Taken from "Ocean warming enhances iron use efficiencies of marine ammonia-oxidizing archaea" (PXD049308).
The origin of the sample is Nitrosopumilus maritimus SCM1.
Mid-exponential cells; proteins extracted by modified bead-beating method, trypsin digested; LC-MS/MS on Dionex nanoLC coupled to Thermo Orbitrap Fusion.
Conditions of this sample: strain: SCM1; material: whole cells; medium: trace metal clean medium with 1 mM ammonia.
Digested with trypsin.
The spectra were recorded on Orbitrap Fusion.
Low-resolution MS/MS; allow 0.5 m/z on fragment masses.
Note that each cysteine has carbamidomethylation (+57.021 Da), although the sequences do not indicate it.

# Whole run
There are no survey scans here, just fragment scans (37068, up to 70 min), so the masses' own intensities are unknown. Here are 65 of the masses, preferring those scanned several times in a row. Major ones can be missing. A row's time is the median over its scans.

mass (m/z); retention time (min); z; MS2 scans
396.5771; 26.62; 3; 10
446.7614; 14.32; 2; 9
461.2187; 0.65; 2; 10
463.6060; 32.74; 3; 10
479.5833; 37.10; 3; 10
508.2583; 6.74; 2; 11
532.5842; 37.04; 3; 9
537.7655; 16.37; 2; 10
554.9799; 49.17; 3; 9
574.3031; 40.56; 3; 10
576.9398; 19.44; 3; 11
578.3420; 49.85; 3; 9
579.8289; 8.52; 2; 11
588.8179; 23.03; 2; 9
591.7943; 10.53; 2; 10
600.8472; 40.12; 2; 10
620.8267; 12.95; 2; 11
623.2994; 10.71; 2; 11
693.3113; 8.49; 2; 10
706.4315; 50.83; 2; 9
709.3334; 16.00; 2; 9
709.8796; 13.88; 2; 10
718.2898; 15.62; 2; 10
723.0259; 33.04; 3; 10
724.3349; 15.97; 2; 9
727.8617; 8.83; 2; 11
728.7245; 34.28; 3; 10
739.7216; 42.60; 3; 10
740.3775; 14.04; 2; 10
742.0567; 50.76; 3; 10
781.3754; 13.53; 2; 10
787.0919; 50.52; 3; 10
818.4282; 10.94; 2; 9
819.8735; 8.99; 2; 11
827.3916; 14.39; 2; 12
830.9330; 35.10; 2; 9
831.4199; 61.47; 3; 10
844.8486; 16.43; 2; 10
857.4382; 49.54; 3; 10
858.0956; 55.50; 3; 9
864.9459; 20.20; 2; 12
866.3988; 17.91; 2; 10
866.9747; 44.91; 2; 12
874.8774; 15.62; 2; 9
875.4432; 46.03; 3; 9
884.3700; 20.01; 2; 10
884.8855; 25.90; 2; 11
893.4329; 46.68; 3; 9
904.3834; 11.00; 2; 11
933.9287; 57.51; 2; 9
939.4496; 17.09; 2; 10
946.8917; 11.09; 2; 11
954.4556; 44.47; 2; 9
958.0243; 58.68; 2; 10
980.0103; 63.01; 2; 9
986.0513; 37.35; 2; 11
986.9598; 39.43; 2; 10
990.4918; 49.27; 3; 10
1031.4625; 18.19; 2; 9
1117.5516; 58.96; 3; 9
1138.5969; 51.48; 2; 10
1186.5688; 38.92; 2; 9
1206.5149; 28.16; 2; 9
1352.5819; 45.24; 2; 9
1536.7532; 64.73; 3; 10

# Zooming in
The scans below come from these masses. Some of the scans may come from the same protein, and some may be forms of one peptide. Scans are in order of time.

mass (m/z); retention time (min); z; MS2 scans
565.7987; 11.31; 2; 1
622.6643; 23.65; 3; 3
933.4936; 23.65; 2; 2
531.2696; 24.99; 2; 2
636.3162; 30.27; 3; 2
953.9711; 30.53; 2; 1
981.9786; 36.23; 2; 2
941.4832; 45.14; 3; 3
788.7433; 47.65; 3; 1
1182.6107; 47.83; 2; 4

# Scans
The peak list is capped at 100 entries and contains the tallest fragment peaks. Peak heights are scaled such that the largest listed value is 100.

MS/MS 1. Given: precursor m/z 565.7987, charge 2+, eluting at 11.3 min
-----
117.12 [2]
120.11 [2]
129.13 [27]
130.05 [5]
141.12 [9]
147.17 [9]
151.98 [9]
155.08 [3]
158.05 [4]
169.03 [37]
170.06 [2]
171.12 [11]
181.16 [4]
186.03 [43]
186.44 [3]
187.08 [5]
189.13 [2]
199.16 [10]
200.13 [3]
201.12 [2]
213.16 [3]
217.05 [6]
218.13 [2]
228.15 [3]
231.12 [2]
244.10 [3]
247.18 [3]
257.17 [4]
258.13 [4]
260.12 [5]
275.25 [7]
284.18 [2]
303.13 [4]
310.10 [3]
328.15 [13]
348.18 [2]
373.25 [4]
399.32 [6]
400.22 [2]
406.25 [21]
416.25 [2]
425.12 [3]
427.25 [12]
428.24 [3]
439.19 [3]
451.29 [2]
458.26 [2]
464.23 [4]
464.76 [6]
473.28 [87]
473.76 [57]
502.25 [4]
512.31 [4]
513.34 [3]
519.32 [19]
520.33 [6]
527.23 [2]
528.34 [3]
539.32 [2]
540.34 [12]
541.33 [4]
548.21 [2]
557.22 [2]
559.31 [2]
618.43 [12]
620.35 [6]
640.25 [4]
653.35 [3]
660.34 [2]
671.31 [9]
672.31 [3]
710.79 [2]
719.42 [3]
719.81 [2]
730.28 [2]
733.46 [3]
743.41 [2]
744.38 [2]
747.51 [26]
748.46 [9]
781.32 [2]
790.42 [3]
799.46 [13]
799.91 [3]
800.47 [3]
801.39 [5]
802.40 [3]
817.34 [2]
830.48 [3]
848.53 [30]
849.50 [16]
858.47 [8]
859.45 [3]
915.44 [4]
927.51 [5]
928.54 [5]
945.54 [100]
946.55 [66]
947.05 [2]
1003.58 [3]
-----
Best candidate: GQPTEVIMQK (very high, 99%)
Protein: DUF7482 domain-containing protein (Nmar_1753, A9A2X2)
Ion assignments: 147.17 (y1) | 275.25 (y2) | 406.25 (y3) | 519.32 (y4) | 618.43 (y5) | 747.51 (y6) | 848.53 (y7) | 945.54 (y8) | 473.28 (y8^2) | 186.03 (b2) | 129.13 (y1-H2O) | 257.17 (y2-H2O) | 830.48 (y7-H2O) | 927.51 (y8-H2O) | 169.03 (b2-NH3) | 158.05 (a2) | 520.33 (y4 13C) | 748.46 (y6 13C) | 849.50 (y7 13C) | 946.55 (y8 13C)

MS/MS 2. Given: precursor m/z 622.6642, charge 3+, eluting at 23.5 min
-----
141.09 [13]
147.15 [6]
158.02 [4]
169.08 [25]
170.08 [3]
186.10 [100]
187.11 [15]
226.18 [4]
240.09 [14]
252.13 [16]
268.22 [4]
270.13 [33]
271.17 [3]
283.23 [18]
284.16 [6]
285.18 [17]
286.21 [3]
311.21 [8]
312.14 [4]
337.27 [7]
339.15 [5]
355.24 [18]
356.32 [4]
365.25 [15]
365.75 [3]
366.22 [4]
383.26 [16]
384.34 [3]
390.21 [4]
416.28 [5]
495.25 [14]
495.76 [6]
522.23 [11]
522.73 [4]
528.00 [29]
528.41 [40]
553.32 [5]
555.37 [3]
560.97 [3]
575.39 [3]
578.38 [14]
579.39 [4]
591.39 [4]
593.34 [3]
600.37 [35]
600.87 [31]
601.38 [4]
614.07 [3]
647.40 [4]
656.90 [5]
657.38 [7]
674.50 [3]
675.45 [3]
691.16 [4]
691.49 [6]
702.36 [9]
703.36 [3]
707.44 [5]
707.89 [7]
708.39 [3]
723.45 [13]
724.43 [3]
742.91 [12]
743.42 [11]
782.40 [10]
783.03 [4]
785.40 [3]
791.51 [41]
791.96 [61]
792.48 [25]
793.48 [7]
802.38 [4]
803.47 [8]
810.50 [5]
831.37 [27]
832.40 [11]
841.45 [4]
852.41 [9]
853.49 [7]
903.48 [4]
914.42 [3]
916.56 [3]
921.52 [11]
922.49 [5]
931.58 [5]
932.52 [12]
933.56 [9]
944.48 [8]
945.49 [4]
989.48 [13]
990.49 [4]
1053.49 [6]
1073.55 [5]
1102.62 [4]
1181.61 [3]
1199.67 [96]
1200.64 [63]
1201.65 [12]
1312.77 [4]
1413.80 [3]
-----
Best candidate: ANVPATIPIHEGIYGGEK (very high, 99%)
Protein: DUF7482 domain-containing protein (Nmar_1753, A9A2X2)
Ion assignments: 147.15 (y1) | 390.21 (y4) | 553.32 (y5) | 723.45 (y7) | 852.41 (y8) | 989.48 (y9) | 495.25 (y9^2) | 1102.62 (y10) | 1199.67 (y11) | 600.37 (y11^2) | 1312.77 (y12) | 656.90 (y12^2) | 1413.80 (y13) | 707.44 (y13^2) | 742.91 (y14^2) | 791.51 (y15^2) | 528.41 (y15^3) | 186.10 (b2) | 285.18 (b3) | 1181.61 (y11-H2O) | 782.40 (y15-H2O^2) | 169.08 (b2-NH3) | 365.25 (b4-NH3) | 724.43 (y7 13C) | 990.49 (y9 13C)

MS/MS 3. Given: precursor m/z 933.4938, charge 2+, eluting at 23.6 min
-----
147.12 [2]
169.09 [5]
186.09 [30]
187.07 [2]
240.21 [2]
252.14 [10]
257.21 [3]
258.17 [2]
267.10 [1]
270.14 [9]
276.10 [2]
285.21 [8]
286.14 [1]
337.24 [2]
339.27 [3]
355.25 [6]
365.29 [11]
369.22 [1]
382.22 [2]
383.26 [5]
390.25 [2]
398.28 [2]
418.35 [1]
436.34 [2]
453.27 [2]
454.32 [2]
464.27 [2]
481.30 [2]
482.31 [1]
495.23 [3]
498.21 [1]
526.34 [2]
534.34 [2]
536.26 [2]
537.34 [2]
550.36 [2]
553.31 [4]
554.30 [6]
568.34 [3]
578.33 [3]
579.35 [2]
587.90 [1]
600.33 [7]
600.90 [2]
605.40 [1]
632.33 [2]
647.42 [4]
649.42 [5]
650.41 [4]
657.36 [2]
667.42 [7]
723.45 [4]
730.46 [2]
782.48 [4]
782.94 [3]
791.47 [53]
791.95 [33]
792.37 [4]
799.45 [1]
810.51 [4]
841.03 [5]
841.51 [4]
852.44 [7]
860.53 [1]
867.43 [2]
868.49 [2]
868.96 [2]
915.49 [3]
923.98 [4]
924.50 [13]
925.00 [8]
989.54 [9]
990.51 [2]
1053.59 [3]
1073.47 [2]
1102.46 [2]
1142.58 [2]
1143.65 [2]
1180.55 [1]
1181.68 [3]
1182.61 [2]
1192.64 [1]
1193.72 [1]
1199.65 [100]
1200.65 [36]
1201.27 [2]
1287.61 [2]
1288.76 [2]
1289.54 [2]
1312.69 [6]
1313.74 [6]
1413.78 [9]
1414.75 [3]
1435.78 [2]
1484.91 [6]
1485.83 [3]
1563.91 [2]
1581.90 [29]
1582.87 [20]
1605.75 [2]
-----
The same neutral mass as scan 2, in a different charge state and at about the same time. The peaks in common include scan 2's y8, y9, y9^2, y11, y11^2, y12, y13 and y15^2.
Best candidate: ANVPATIPIHEGIYGGEK (very high, 99%)
Protein: DUF7482 domain-containing protein (Nmar_1753, A9A2X2)
Ion assignments: 147.12 (y1) | 390.25 (y4) | 553.31 (y5) | 723.45 (y7) | 852.44 (y8) | 989.54 (y9) | 495.23 (y9^2) | 1199.65 (y11) | 600.33 (y11^2) | 1312.69 (y12) | 1413.78 (y13) | 1484.91 (y14) | 1581.90 (y15) | 791.47 (y15^2) | 841.03 (y16^2) | 186.09 (b2) | 285.21 (b3) | 382.22 (b4) | 453.27 (b5) | 554.30 (b6) | 667.42 (b7) | 1143.65 (b11) | 1313.74 (b13) | 1181.68 (y11-H2O) | 169.09 (b2-NH3) | 365.29 (b4-NH3) | 537.34 (b6-NH3) | 257.21 (a3) | 924.50 (precursor-H2O^2) | 990.51 (y9 13C) | 1414.75 (y13 13C) | 1485.83 (y14 13C) | 1582.87 (y15 13C)

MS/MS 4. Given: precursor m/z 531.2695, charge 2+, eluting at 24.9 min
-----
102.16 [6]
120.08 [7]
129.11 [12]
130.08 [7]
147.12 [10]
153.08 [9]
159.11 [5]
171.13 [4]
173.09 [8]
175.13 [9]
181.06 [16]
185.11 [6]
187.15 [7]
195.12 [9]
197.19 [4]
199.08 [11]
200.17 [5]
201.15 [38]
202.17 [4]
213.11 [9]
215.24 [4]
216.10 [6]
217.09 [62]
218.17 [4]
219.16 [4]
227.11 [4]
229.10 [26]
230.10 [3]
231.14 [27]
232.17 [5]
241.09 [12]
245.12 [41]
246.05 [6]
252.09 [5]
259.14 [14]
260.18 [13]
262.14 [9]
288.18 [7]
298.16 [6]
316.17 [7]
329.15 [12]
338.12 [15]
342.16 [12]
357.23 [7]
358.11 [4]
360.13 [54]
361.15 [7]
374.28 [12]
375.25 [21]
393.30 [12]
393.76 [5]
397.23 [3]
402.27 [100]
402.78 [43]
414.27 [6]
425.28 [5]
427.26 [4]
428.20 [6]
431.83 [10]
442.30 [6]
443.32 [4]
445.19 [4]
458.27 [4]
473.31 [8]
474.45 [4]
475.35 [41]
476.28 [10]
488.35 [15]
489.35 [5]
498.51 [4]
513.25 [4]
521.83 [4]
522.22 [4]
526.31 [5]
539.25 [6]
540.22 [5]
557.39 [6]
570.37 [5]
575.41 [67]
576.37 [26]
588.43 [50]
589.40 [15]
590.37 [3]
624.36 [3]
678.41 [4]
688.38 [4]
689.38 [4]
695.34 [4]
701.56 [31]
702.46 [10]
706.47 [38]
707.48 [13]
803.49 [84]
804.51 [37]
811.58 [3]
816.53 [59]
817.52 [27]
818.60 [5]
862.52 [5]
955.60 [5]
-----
Best candidate: EEPMSLLSR (very high, 99%)
Protein: DUF7482 domain-containing protein (Nmar_1753, A9A2X2)
Ion assignments: 175.13 (y1) | 262.14 (y2) | 375.25 (y3) | 488.35 (y4) | 575.41 (y5) | 706.47 (y6) | 803.49 (y7) | 402.27 (y7^2) | 259.14 (b2) | 357.23 (y3-H2O) | 557.39 (y5-H2O) | 688.38 (y6-H2O) | 393.30 (y7-H2O^2) | 241.09 (b2-H2O) | 338.12 (b3-H2O) | 102.16 (a1) | 231.14 (a2) | 245.12 (y2-NH3 or y4^2) | 489.35 (y4 13C) | 576.37 (y5 13C) | 707.48 (y6 13C) | 804.51 (y7 13C)

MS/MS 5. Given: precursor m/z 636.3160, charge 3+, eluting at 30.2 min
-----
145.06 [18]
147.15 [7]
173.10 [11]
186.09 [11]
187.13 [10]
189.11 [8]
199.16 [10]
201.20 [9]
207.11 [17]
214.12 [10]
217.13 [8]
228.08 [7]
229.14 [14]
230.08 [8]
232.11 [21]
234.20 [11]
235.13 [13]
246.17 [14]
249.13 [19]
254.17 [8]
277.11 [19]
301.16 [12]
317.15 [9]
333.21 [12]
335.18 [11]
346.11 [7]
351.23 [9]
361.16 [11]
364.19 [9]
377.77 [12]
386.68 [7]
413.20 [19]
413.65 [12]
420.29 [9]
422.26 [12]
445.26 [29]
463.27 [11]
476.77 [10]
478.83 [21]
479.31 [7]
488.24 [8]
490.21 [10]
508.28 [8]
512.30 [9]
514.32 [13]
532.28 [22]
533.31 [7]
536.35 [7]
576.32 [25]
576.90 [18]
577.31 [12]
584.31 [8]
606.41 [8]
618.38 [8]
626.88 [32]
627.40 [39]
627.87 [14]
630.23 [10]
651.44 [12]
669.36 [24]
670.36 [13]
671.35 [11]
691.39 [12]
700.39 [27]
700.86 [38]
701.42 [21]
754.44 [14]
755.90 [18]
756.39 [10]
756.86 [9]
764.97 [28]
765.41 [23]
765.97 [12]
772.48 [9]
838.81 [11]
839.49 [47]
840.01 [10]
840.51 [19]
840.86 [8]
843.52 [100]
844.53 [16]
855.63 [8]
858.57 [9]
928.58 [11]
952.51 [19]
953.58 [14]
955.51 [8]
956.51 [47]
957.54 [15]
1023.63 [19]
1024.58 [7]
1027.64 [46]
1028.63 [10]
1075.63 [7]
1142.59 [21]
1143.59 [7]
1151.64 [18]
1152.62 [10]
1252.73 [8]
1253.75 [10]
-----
Best candidate: SGSFEFTGAALGLHSPNSK (very high, 99%)
Protein: DUF7482 domain-containing protein (Nmar_1753, A9A2X2)
Ion assignments: 147.15 (y1) | 234.20 (y2) | 445.26 (y4) | 532.28 (y5) | 669.36 (y6) | 839.49 (y8) | 420.29 (y8^2) | 952.51 (y9) | 476.77 (y9^2) | 1023.63 (y10) | 512.30 (y10^2) | 1151.64 (y12) | 576.32 (y12^2) | 1252.73 (y13) | 626.88 (y13^2) | 700.86 (y14^2) | 764.97 (y15^2) | 145.06 (b2) | 232.11 (b3) | 508.28 (b5) | 955.51 (b10) | 217.13 (y2-NH3) | 514.32 (y5-H2O) | 214.12 (b3-H2O) | 361.16 (b4-H2O) | 490.21 (b5-H2O) | 351.23 (a4) | 533.31 (y5 13C) | 670.36 (y6 13C) | 953.58 (y9 13C) | 1024.58 (y10 13C) | 1152.62 (y12 13C)

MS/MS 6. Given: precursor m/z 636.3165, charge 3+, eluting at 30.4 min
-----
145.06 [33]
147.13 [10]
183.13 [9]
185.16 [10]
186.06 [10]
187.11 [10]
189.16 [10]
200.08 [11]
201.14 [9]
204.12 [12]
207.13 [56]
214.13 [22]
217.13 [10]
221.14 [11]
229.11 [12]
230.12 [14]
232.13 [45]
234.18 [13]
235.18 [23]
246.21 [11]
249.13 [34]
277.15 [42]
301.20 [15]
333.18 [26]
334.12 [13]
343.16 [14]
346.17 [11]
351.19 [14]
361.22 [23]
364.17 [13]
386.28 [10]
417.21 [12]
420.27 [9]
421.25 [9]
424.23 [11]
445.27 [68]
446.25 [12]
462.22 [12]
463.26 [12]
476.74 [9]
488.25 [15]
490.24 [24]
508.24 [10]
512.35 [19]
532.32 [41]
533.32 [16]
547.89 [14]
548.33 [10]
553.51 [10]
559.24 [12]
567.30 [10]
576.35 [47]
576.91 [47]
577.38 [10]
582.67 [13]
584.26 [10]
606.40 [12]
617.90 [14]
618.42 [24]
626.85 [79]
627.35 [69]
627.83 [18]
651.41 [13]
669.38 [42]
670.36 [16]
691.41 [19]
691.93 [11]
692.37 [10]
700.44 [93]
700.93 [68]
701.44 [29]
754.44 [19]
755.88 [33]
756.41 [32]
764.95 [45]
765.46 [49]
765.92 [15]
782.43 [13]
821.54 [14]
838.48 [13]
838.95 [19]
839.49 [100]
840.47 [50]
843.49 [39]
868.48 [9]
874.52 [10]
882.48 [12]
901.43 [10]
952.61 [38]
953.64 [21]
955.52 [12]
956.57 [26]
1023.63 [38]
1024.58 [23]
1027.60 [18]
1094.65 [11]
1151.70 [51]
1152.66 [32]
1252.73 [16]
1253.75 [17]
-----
The same precursor as scan 5 and at about the same time. The peaks in common include that scan's y10, y10^2, y12, y12^2, y13, y13^2, y14^2 and y15^2.
Best candidate: SGSFEFTGAALGLHSPNSK (very high, 99%)
Protein: DUF7482 domain-containing protein (Nmar_1753, A9A2X2)
Ion assignments: 147.13 (y1) | 234.18 (y2) | 445.27 (y4) | 532.32 (y5) | 669.38 (y6) | 782.43 (y7) | 839.49 (y8) | 420.27 (y8^2) | 952.61 (y9) | 476.74 (y9^2) | 1023.63 (y10) | 512.35 (y10^2) | 1094.65 (y11) | 547.89 (y11^2) | 1151.70 (y12) | 576.35 (y12^2) | 1252.73 (y13) | 626.85 (y13^2) | 700.44 (y14^2) | 764.95 (y15^2) | 838.48 (y16^2) | 145.06 (b2) | 232.13 (b3) | 508.24 (b5) | 756.41 (b7) | 955.52 (b10) | 217.13 (y2-NH3) | 651.41 (y6-H2O) | 214.13 (b3-H2O) | 361.22 (b4-H2O) | 490.24 (b5-H2O) | 204.12 (a3) | 351.19 (a4) | 446.25 (y4 13C) | 533.32 (y5 13C) | 670.36 (y6 13C) | 840.47 (y8 13C) | 953.64 (y9 13C) | 1024.58 (y10 13C) | 1152.66 (y12 13C)

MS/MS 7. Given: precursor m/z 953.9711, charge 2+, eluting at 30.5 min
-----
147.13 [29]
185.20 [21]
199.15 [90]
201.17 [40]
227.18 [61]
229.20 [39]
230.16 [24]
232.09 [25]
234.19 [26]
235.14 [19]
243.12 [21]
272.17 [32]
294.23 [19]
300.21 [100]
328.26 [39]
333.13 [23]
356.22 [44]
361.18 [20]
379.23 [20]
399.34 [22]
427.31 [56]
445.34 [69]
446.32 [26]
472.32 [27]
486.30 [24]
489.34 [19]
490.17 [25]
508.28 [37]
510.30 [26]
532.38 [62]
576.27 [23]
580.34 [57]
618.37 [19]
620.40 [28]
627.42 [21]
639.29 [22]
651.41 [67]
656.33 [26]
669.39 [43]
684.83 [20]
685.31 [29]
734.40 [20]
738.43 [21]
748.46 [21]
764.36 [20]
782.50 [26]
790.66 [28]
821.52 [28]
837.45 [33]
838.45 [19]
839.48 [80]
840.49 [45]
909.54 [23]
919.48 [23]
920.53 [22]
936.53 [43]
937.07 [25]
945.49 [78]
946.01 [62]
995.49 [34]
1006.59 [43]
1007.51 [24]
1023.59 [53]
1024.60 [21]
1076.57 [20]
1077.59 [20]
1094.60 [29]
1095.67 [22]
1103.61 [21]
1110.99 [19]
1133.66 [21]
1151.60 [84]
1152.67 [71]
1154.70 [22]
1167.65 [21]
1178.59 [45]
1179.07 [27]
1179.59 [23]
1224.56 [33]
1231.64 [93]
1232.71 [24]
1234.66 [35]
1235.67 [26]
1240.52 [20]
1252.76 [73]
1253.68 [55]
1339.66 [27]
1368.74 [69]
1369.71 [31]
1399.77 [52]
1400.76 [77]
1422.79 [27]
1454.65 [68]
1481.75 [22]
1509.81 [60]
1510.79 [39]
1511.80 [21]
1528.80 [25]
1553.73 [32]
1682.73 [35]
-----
The same neutral mass as scan 6, in a different charge state and at about the same time. Recurring here: scan 6's y6, y7, y8, y10, y11, y12, y12^2 and y13.
Best candidate: SGSFEFTGAALGLHSPNSK (very high, 99%)
Protein: DUF7482 domain-containing protein (Nmar_1753, A9A2X2)
Ion assignments: 147.13 (y1) | 234.19 (y2) | 445.34 (y4) | 532.38 (y5) | 669.39 (y6) | 782.50 (y7) | 839.48 (y8) | 1023.59 (y10) | 1094.60 (y11) | 1151.60 (y12) | 576.27 (y12^2) | 1252.76 (y13) | 1399.77 (y14) | 1528.80 (y15) | 232.09 (b3) | 379.23 (b4) | 508.28 (b5) | 837.45 (b17^2) | 764.36 (y7-H2O) | 821.52 (y8-H2O) | 1076.57 (y11-H2O) | 1077.59 (y11-NH3) | 1133.66 (y12-H2O) | 361.18 (b4-H2O) | 490.17 (b5-H2O) | 738.43 (b7-H2O) | 446.32 (y4 13C) | 840.49 (y8 13C) | 1024.60 (y10 13C) | 1095.67 (y11 13C) | 1152.67 (y12 13C) | 1253.68 (y13 13C)

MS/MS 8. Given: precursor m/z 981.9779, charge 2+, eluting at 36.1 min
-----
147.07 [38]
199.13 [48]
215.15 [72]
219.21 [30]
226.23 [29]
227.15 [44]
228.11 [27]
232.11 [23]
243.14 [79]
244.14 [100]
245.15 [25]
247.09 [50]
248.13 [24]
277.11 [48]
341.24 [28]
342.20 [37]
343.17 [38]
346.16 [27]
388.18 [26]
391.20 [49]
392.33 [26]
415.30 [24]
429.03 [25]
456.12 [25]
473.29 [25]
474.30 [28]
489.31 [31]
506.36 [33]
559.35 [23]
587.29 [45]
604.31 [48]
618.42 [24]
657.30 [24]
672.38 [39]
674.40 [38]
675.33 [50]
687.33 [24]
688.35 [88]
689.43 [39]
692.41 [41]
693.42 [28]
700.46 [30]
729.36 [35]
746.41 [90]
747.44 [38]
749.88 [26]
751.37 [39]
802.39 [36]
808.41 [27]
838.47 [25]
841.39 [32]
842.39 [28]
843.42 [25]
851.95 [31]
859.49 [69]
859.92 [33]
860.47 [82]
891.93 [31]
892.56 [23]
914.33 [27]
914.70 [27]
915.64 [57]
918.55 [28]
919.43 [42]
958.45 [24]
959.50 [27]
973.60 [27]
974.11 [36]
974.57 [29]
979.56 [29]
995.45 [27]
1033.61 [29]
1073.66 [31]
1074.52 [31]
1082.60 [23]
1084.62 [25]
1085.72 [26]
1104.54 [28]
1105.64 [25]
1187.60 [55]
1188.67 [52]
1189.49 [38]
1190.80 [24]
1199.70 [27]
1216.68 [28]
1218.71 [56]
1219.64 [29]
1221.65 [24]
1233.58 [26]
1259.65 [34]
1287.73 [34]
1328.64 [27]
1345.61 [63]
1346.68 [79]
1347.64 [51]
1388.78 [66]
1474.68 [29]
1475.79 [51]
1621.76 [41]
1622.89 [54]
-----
Best candidate: EIVFESANDVIAAEENGR (very high, 99%)
Protein: DUF7482 domain-containing protein (Nmar_1753, A9A2X2)
Ion assignments: 232.11 (y2) | 346.16 (y3) | 604.31 (y5) | 675.33 (y6) | 746.41 (y7) | 859.49 (y8) | 958.45 (y9) | 1073.66 (y10) | 1187.60 (y11) | 1345.61 (y13) | 1474.68 (y14) | 1621.76 (y15) | 243.14 (b2) | 342.20 (b3) | 489.31 (b4) | 618.42 (b5) | 1104.54 (b10) | 657.30 (y6-H2O) | 1328.64 (y13-NH3) | 687.33 (b6-H2O) | 1199.70 (b11-H2O) | 215.15 (a2) | 747.44 (y7 13C) | 1105.64 (b10 13C)

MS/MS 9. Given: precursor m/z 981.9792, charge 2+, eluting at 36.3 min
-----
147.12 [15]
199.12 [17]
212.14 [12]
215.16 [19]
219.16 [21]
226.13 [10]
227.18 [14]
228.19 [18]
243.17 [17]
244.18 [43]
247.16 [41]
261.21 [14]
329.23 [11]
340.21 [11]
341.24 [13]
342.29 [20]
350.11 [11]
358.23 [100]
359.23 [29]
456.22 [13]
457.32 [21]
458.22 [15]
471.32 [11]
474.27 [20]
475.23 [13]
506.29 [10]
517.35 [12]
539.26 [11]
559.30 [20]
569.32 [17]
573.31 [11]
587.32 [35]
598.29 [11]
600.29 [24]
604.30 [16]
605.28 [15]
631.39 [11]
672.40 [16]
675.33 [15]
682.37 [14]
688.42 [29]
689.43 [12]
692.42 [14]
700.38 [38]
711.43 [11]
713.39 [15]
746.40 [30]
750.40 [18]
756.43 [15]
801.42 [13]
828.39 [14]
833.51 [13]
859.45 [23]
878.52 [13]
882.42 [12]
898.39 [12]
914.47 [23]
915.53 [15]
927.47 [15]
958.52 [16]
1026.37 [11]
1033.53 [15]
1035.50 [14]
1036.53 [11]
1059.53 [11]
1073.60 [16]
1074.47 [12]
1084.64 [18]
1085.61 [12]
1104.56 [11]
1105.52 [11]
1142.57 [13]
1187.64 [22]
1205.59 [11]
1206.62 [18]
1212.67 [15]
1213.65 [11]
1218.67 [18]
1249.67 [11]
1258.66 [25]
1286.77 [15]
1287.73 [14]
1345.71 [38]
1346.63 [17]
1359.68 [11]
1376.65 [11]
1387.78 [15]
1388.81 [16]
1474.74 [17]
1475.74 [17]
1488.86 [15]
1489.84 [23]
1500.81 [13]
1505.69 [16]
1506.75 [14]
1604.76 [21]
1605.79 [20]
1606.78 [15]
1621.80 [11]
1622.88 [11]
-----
Same precursor as scan 8 and at about the same time. Recurring here: that scan's y7, y8, y9, y10, y11, y13, y14 and y15.
Best candidate: EIVFESANDVIAAEENGR (very high, 99%)
Protein: DUF7482 domain-containing protein (Nmar_1753, A9A2X2)
Ion assignments: 475.23 (y4) | 604.30 (y5) | 675.33 (y6) | 746.40 (y7) | 859.45 (y8) | 958.52 (y9) | 1073.60 (y10) | 1187.64 (y11) | 1258.66 (y12) | 1345.71 (y13) | 1474.74 (y14) | 1621.80 (y15) | 243.17 (b2) | 342.29 (b3) | 1104.56 (b10) | 1359.68 (b13) | 1488.86 (b14) | 329.23 (y3-NH3) | 457.32 (y4-H2O) | 587.32 (y5-NH3) | 1604.76 (y15-NH3) | 471.32 (b4-H2O) | 600.29 (b5-H2O) | 215.16 (a2 or y2-NH3) | 1074.47 (y10 13C) | 1346.63 (y13 13C) | 1475.74 (y14 13C) | 1605.79 (y15-NH3 13C) | 1622.88 (y15 13C)

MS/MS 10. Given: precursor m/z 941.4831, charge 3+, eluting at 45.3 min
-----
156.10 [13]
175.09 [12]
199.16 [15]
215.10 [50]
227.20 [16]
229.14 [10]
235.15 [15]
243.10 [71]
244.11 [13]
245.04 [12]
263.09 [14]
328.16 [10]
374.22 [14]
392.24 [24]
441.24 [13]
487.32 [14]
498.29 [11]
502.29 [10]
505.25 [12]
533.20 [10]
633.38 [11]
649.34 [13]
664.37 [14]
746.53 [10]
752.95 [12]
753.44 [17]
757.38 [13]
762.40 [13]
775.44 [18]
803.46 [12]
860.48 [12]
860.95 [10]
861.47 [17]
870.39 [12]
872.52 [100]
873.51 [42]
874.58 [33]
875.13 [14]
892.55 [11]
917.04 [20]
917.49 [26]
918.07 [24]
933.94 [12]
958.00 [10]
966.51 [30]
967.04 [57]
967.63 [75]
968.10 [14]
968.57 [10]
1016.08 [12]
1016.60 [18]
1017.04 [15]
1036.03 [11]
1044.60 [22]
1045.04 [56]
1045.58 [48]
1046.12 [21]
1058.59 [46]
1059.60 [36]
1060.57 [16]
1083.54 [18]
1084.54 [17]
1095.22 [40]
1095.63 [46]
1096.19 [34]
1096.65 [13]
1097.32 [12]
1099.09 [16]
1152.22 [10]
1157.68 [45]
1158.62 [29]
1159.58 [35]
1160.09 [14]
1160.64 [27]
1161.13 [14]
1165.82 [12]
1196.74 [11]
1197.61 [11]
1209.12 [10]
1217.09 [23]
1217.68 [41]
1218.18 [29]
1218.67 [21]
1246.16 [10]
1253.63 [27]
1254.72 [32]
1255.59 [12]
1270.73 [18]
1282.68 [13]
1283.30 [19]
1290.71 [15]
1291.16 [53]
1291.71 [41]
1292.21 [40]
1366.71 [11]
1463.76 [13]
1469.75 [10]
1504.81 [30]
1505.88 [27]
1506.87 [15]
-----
Best candidate: IEFDETGVVLNTPHIVWPGGQMQVR (very high, 99%)
Protein: DUF7482 domain-containing protein (Nmar_1753, A9A2X2)
Ion assignments: 175.09 (y1) | 533.20 (y4) | 775.44 (y7) | 872.52 (y8) | 1058.59 (y9) | 1157.68 (y10) | 1270.73 (y11) | 1504.81 (y13) | 752.95 (y13^2) | 803.46 (y14^2) | 860.48 (y15^2) | 917.04 (y16^2) | 966.51 (y17^2) | 1045.04 (y19^2) | 1095.22 (y20^2) | 1159.58 (y21^2) | 1217.09 (y22^2) | 1290.71 (y23^2) | 243.10 (b2) | 505.25 (b4) | 1217.68 (b11) | 487.32 (b4-H2O) | 215.10 (a2) | 873.51 (y8 13C) | 1059.60 (y9 13C) | 1158.62 (y10 13C) | 1505.88 (y13 13C)

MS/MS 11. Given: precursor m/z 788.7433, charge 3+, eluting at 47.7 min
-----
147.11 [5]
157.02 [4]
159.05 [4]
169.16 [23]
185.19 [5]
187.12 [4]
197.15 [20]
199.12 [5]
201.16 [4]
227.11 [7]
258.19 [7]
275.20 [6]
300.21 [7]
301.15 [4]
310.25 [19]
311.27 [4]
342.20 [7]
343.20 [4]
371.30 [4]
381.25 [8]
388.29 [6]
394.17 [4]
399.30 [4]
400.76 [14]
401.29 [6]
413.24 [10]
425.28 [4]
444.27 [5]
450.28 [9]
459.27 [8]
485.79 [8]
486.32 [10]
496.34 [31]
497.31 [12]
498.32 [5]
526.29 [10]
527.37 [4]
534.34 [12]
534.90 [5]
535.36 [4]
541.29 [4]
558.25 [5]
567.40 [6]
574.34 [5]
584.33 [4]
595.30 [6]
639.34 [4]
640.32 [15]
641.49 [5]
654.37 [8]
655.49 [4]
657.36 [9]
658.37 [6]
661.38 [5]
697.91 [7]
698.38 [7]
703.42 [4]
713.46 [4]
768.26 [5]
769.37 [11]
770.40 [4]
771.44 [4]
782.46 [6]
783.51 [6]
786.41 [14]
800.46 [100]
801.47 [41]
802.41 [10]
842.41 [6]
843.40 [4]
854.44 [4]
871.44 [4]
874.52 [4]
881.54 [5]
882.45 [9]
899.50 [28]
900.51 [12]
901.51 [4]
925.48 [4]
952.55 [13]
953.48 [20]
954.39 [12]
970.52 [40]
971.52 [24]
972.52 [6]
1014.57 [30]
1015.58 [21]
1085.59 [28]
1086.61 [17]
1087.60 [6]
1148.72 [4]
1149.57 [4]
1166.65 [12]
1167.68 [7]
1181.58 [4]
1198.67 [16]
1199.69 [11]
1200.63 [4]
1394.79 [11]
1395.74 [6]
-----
Best candidate: QEWNVELAPVLADVPEDALQK (very high, 99%)
Protein: DUF7482 domain-containing protein (Nmar_1753, A9A2X2)
Ion assignments: 147.11 (y1) | 275.20 (y2) | 388.29 (y3) | 459.27 (y4) | 574.34 (y5) | 703.42 (y6) | 800.46 (y7) | 400.76 (y7^2) | 1014.57 (y9) | 1085.59 (y10) | 1198.67 (y11) | 1394.79 (y13) | 697.91 (y13^2) | 854.44 (y16^2) | 444.27 (b3) | 558.25 (b4) | 657.36 (b5) | 786.41 (b6) | 970.52 (b8) | 485.79 (b8^2) | 1166.65 (b10) | 371.30 (y3-NH3) | 782.46 (y7-H2O) | 541.29 (b4-NH3) | 639.34 (b5-H2O) | 769.37 (b6-NH3) | 1149.57 (b10-NH3) | 450.28 (y8^2 or b7^2) | 534.34 (y10-H2O^2 or b9^2) | 640.32 (b5-NH3 or b11^2) | 882.45 (b7-NH3 or y8-NH3) | 899.50 (y8 or b7) | 953.48 (b17^2 or b8-NH3) | 159.05 (immonium W) | 770.40 (b6-NH3 13C) | 801.47 (y7 13C) | 971.52 (b8 13C) | 1015.58 (y9 13C) | 1086.61 (y10 13C) | 1167.68 (b10 13C) | 1199.69 (y11 13C) | 1395.74 (y13 13C)

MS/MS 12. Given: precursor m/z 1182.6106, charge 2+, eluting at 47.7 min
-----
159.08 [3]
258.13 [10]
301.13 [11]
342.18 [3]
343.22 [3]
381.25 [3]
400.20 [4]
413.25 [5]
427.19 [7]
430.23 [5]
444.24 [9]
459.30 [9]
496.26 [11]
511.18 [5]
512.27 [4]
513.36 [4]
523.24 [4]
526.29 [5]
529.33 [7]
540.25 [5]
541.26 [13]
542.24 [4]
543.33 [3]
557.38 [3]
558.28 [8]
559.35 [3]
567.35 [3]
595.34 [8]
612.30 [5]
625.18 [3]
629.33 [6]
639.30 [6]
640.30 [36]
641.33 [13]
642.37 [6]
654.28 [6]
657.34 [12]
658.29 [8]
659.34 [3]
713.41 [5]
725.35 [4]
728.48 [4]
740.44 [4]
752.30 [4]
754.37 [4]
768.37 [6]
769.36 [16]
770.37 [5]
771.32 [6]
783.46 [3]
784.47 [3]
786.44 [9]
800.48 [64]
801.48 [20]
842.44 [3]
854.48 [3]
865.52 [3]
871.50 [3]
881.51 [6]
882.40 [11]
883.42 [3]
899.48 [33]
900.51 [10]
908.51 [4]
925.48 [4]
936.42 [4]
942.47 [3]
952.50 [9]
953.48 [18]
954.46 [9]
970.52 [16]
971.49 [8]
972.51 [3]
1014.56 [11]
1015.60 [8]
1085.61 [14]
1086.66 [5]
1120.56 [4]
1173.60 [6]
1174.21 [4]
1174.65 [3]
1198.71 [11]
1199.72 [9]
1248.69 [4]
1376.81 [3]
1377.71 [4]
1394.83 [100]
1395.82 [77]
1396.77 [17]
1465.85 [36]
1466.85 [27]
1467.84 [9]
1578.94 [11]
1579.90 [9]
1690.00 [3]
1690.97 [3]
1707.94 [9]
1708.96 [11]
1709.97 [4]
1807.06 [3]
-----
The same neutral mass as scan 11, at another charge and at about the same time. The peaks in common include that scan's b8, y4, y7, y9, y10, y11, y13 and y16^2.
Best candidate: QEWNVELAPVLADVPEDALQK (very high, 99%)
Protein: DUF7482 domain-containing protein (Nmar_1753, A9A2X2)
Ion assignments: 459.30 (y4) | 800.48 (y7) | 1014.56 (y9) | 1085.61 (y10) | 1198.71 (y11) | 1394.83 (y13) | 1465.85 (y14) | 1578.94 (y15) | 1707.94 (y16) | 854.48 (y16^2) | 1807.06 (y17) | 258.13 (b2) | 444.24 (b3) | 558.28 (b4) | 657.34 (b5) | 786.44 (b6) | 970.52 (b8) | 557.38 (y5-NH3) | 783.46 (y7-NH3) | 1376.81 (y13-H2O) | 1377.71 (y13-NH3) | 1690.00 (y16-H2O) | 427.19 (b3-NH3) | 540.25 (b4-H2O) | 541.26 (b4-NH3) | 639.30 (b5-H2O) | 640.30 (b5-NH3) | 768.37 (b6-H2O) | 769.36 (b6-NH3) | 882.40 (b7-NH3) | 952.50 (b8-H2O) | 953.48 (b8-NH3) | 629.33 (a5) | 871.50 (a7) | 942.47 (a8) | 899.48 (b7 or y8) | 159.08 (immonium W) | 542.24 (b4-NH3 13C) | 559.35 (b4 13C) | 641.33 (b5-NH3 13C) | 770.37 (b6-NH3 13C) | 801.48 (y7 13C) | 883.42 (b7-NH3 13C) | 954.46 (b8-NH3 13C) | 971.49 (b8 13C) | 1015.60 (y9 13C) | 1086.66 (y10 13C) | 1199.72 (y11 13C) | 1395.82 (y13 13C) | 1466.85 (y14 13C) | 1579.90 (y15 13C) | 1708.96 (y16 13C)

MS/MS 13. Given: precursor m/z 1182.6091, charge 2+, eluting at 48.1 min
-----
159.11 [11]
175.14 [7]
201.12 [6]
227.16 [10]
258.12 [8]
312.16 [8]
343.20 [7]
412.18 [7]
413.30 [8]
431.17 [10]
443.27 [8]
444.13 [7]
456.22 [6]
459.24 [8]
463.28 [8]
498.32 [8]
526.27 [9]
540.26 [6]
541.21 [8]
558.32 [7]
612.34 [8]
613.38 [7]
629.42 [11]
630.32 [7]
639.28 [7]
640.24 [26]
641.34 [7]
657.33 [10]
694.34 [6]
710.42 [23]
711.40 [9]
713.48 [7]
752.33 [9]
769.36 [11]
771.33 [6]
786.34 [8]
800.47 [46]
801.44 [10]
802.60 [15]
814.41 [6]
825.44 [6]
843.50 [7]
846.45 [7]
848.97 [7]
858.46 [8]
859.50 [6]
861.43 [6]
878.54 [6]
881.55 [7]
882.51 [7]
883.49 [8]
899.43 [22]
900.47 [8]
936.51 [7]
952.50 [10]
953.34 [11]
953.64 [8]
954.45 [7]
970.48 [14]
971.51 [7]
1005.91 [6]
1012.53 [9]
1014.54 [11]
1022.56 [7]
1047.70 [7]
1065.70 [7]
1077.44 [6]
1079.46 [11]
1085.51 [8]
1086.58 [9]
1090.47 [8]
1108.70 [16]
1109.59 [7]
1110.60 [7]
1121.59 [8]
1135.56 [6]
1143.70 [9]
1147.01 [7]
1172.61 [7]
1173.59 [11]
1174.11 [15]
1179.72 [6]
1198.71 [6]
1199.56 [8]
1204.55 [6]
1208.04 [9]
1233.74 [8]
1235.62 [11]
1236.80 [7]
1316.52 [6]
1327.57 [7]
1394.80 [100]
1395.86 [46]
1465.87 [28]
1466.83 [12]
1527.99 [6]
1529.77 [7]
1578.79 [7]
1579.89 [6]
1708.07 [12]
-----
Same precursor as scan 12 and at about the same time. The peaks in common include that scan's y4, y7, y9, y10, y11, y13, y14 and y16.
Best candidate: QEWNVELAPVLADVPEDALQK (very high, 99%)
Protein: DUF7482 domain-containing protein (Nmar_1753, A9A2X2)
Ion assignments: 459.24 (y4) | 800.47 (y7) | 1014.54 (y9) | 1085.51 (y10) | 1198.71 (y11) | 1394.80 (y13) | 1465.87 (y14) | 1708.07 (y16) | 258.12 (b2) | 558.32 (b4) | 657.33 (b5) | 786.34 (b6) | 970.48 (b8) | 540.26 (b4-H2O) | 541.21 (b4-NH3) | 639.28 (b5-H2O) | 640.24 (b5-NH3) | 769.36 (b6-NH3) | 952.50 (b8-H2O) | 953.34 (b8-NH3) | 629.42 (a5) | 899.43 (b7 or y8) | 1173.59 (precursor-H2O^2) | 159.11 (immonium W) | 641.34 (b5-NH3 13C) | 801.44 (y7 13C) | 971.51 (b8 13C) | 1395.86 (y13 13C) | 1466.83 (y14 13C)

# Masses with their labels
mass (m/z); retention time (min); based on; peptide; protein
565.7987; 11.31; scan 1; GQPTEVIMQK; DUF7482 domain-containing protein (A9A2X2)
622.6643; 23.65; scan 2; ANVPATIPIHEGIYGGEK; DUF7482 domain-containing protein (A9A2X2)
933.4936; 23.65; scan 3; ANVPATIPIHEGIYGGEK; DUF7482 domain-containing protein (A9A2X2)
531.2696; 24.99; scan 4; EEPMSLLSR; DUF7482 domain-containing protein (A9A2X2)
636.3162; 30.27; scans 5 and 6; SGSFEFTGAALGLHSPNSK; DUF7482 domain-containing protein (A9A2X2)
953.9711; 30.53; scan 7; SGSFEFTGAALGLHSPNSK; DUF7482 domain-containing protein (A9A2X2)
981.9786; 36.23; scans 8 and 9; EIVFESANDVIAAEENGR; DUF7482 domain-containing protein (A9A2X2)
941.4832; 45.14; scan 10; IEFDETGVVLNTPHIVWPGGQMQVR; DUF7482 domain-containing protein (A9A2X2)
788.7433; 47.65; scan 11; QEWNVELAPVLADVPEDALQK; DUF7482 domain-containing protein (A9A2X2)
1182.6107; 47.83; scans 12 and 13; QEWNVELAPVLADVPEDALQK; DUF7482 domain-containing protein (A9A2X2)

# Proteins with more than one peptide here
- Scans 1, 2, 3, 4, 5, 6, 7, 8, 9, 10, 11, 12 and 13: 7 peptides of DUF7482 domain-containing protein (Nmar_1753, A9A2X2). These scans cover residues 120-138, 152-161, 167-193, 214-234 and 282-324 of its 488 residues.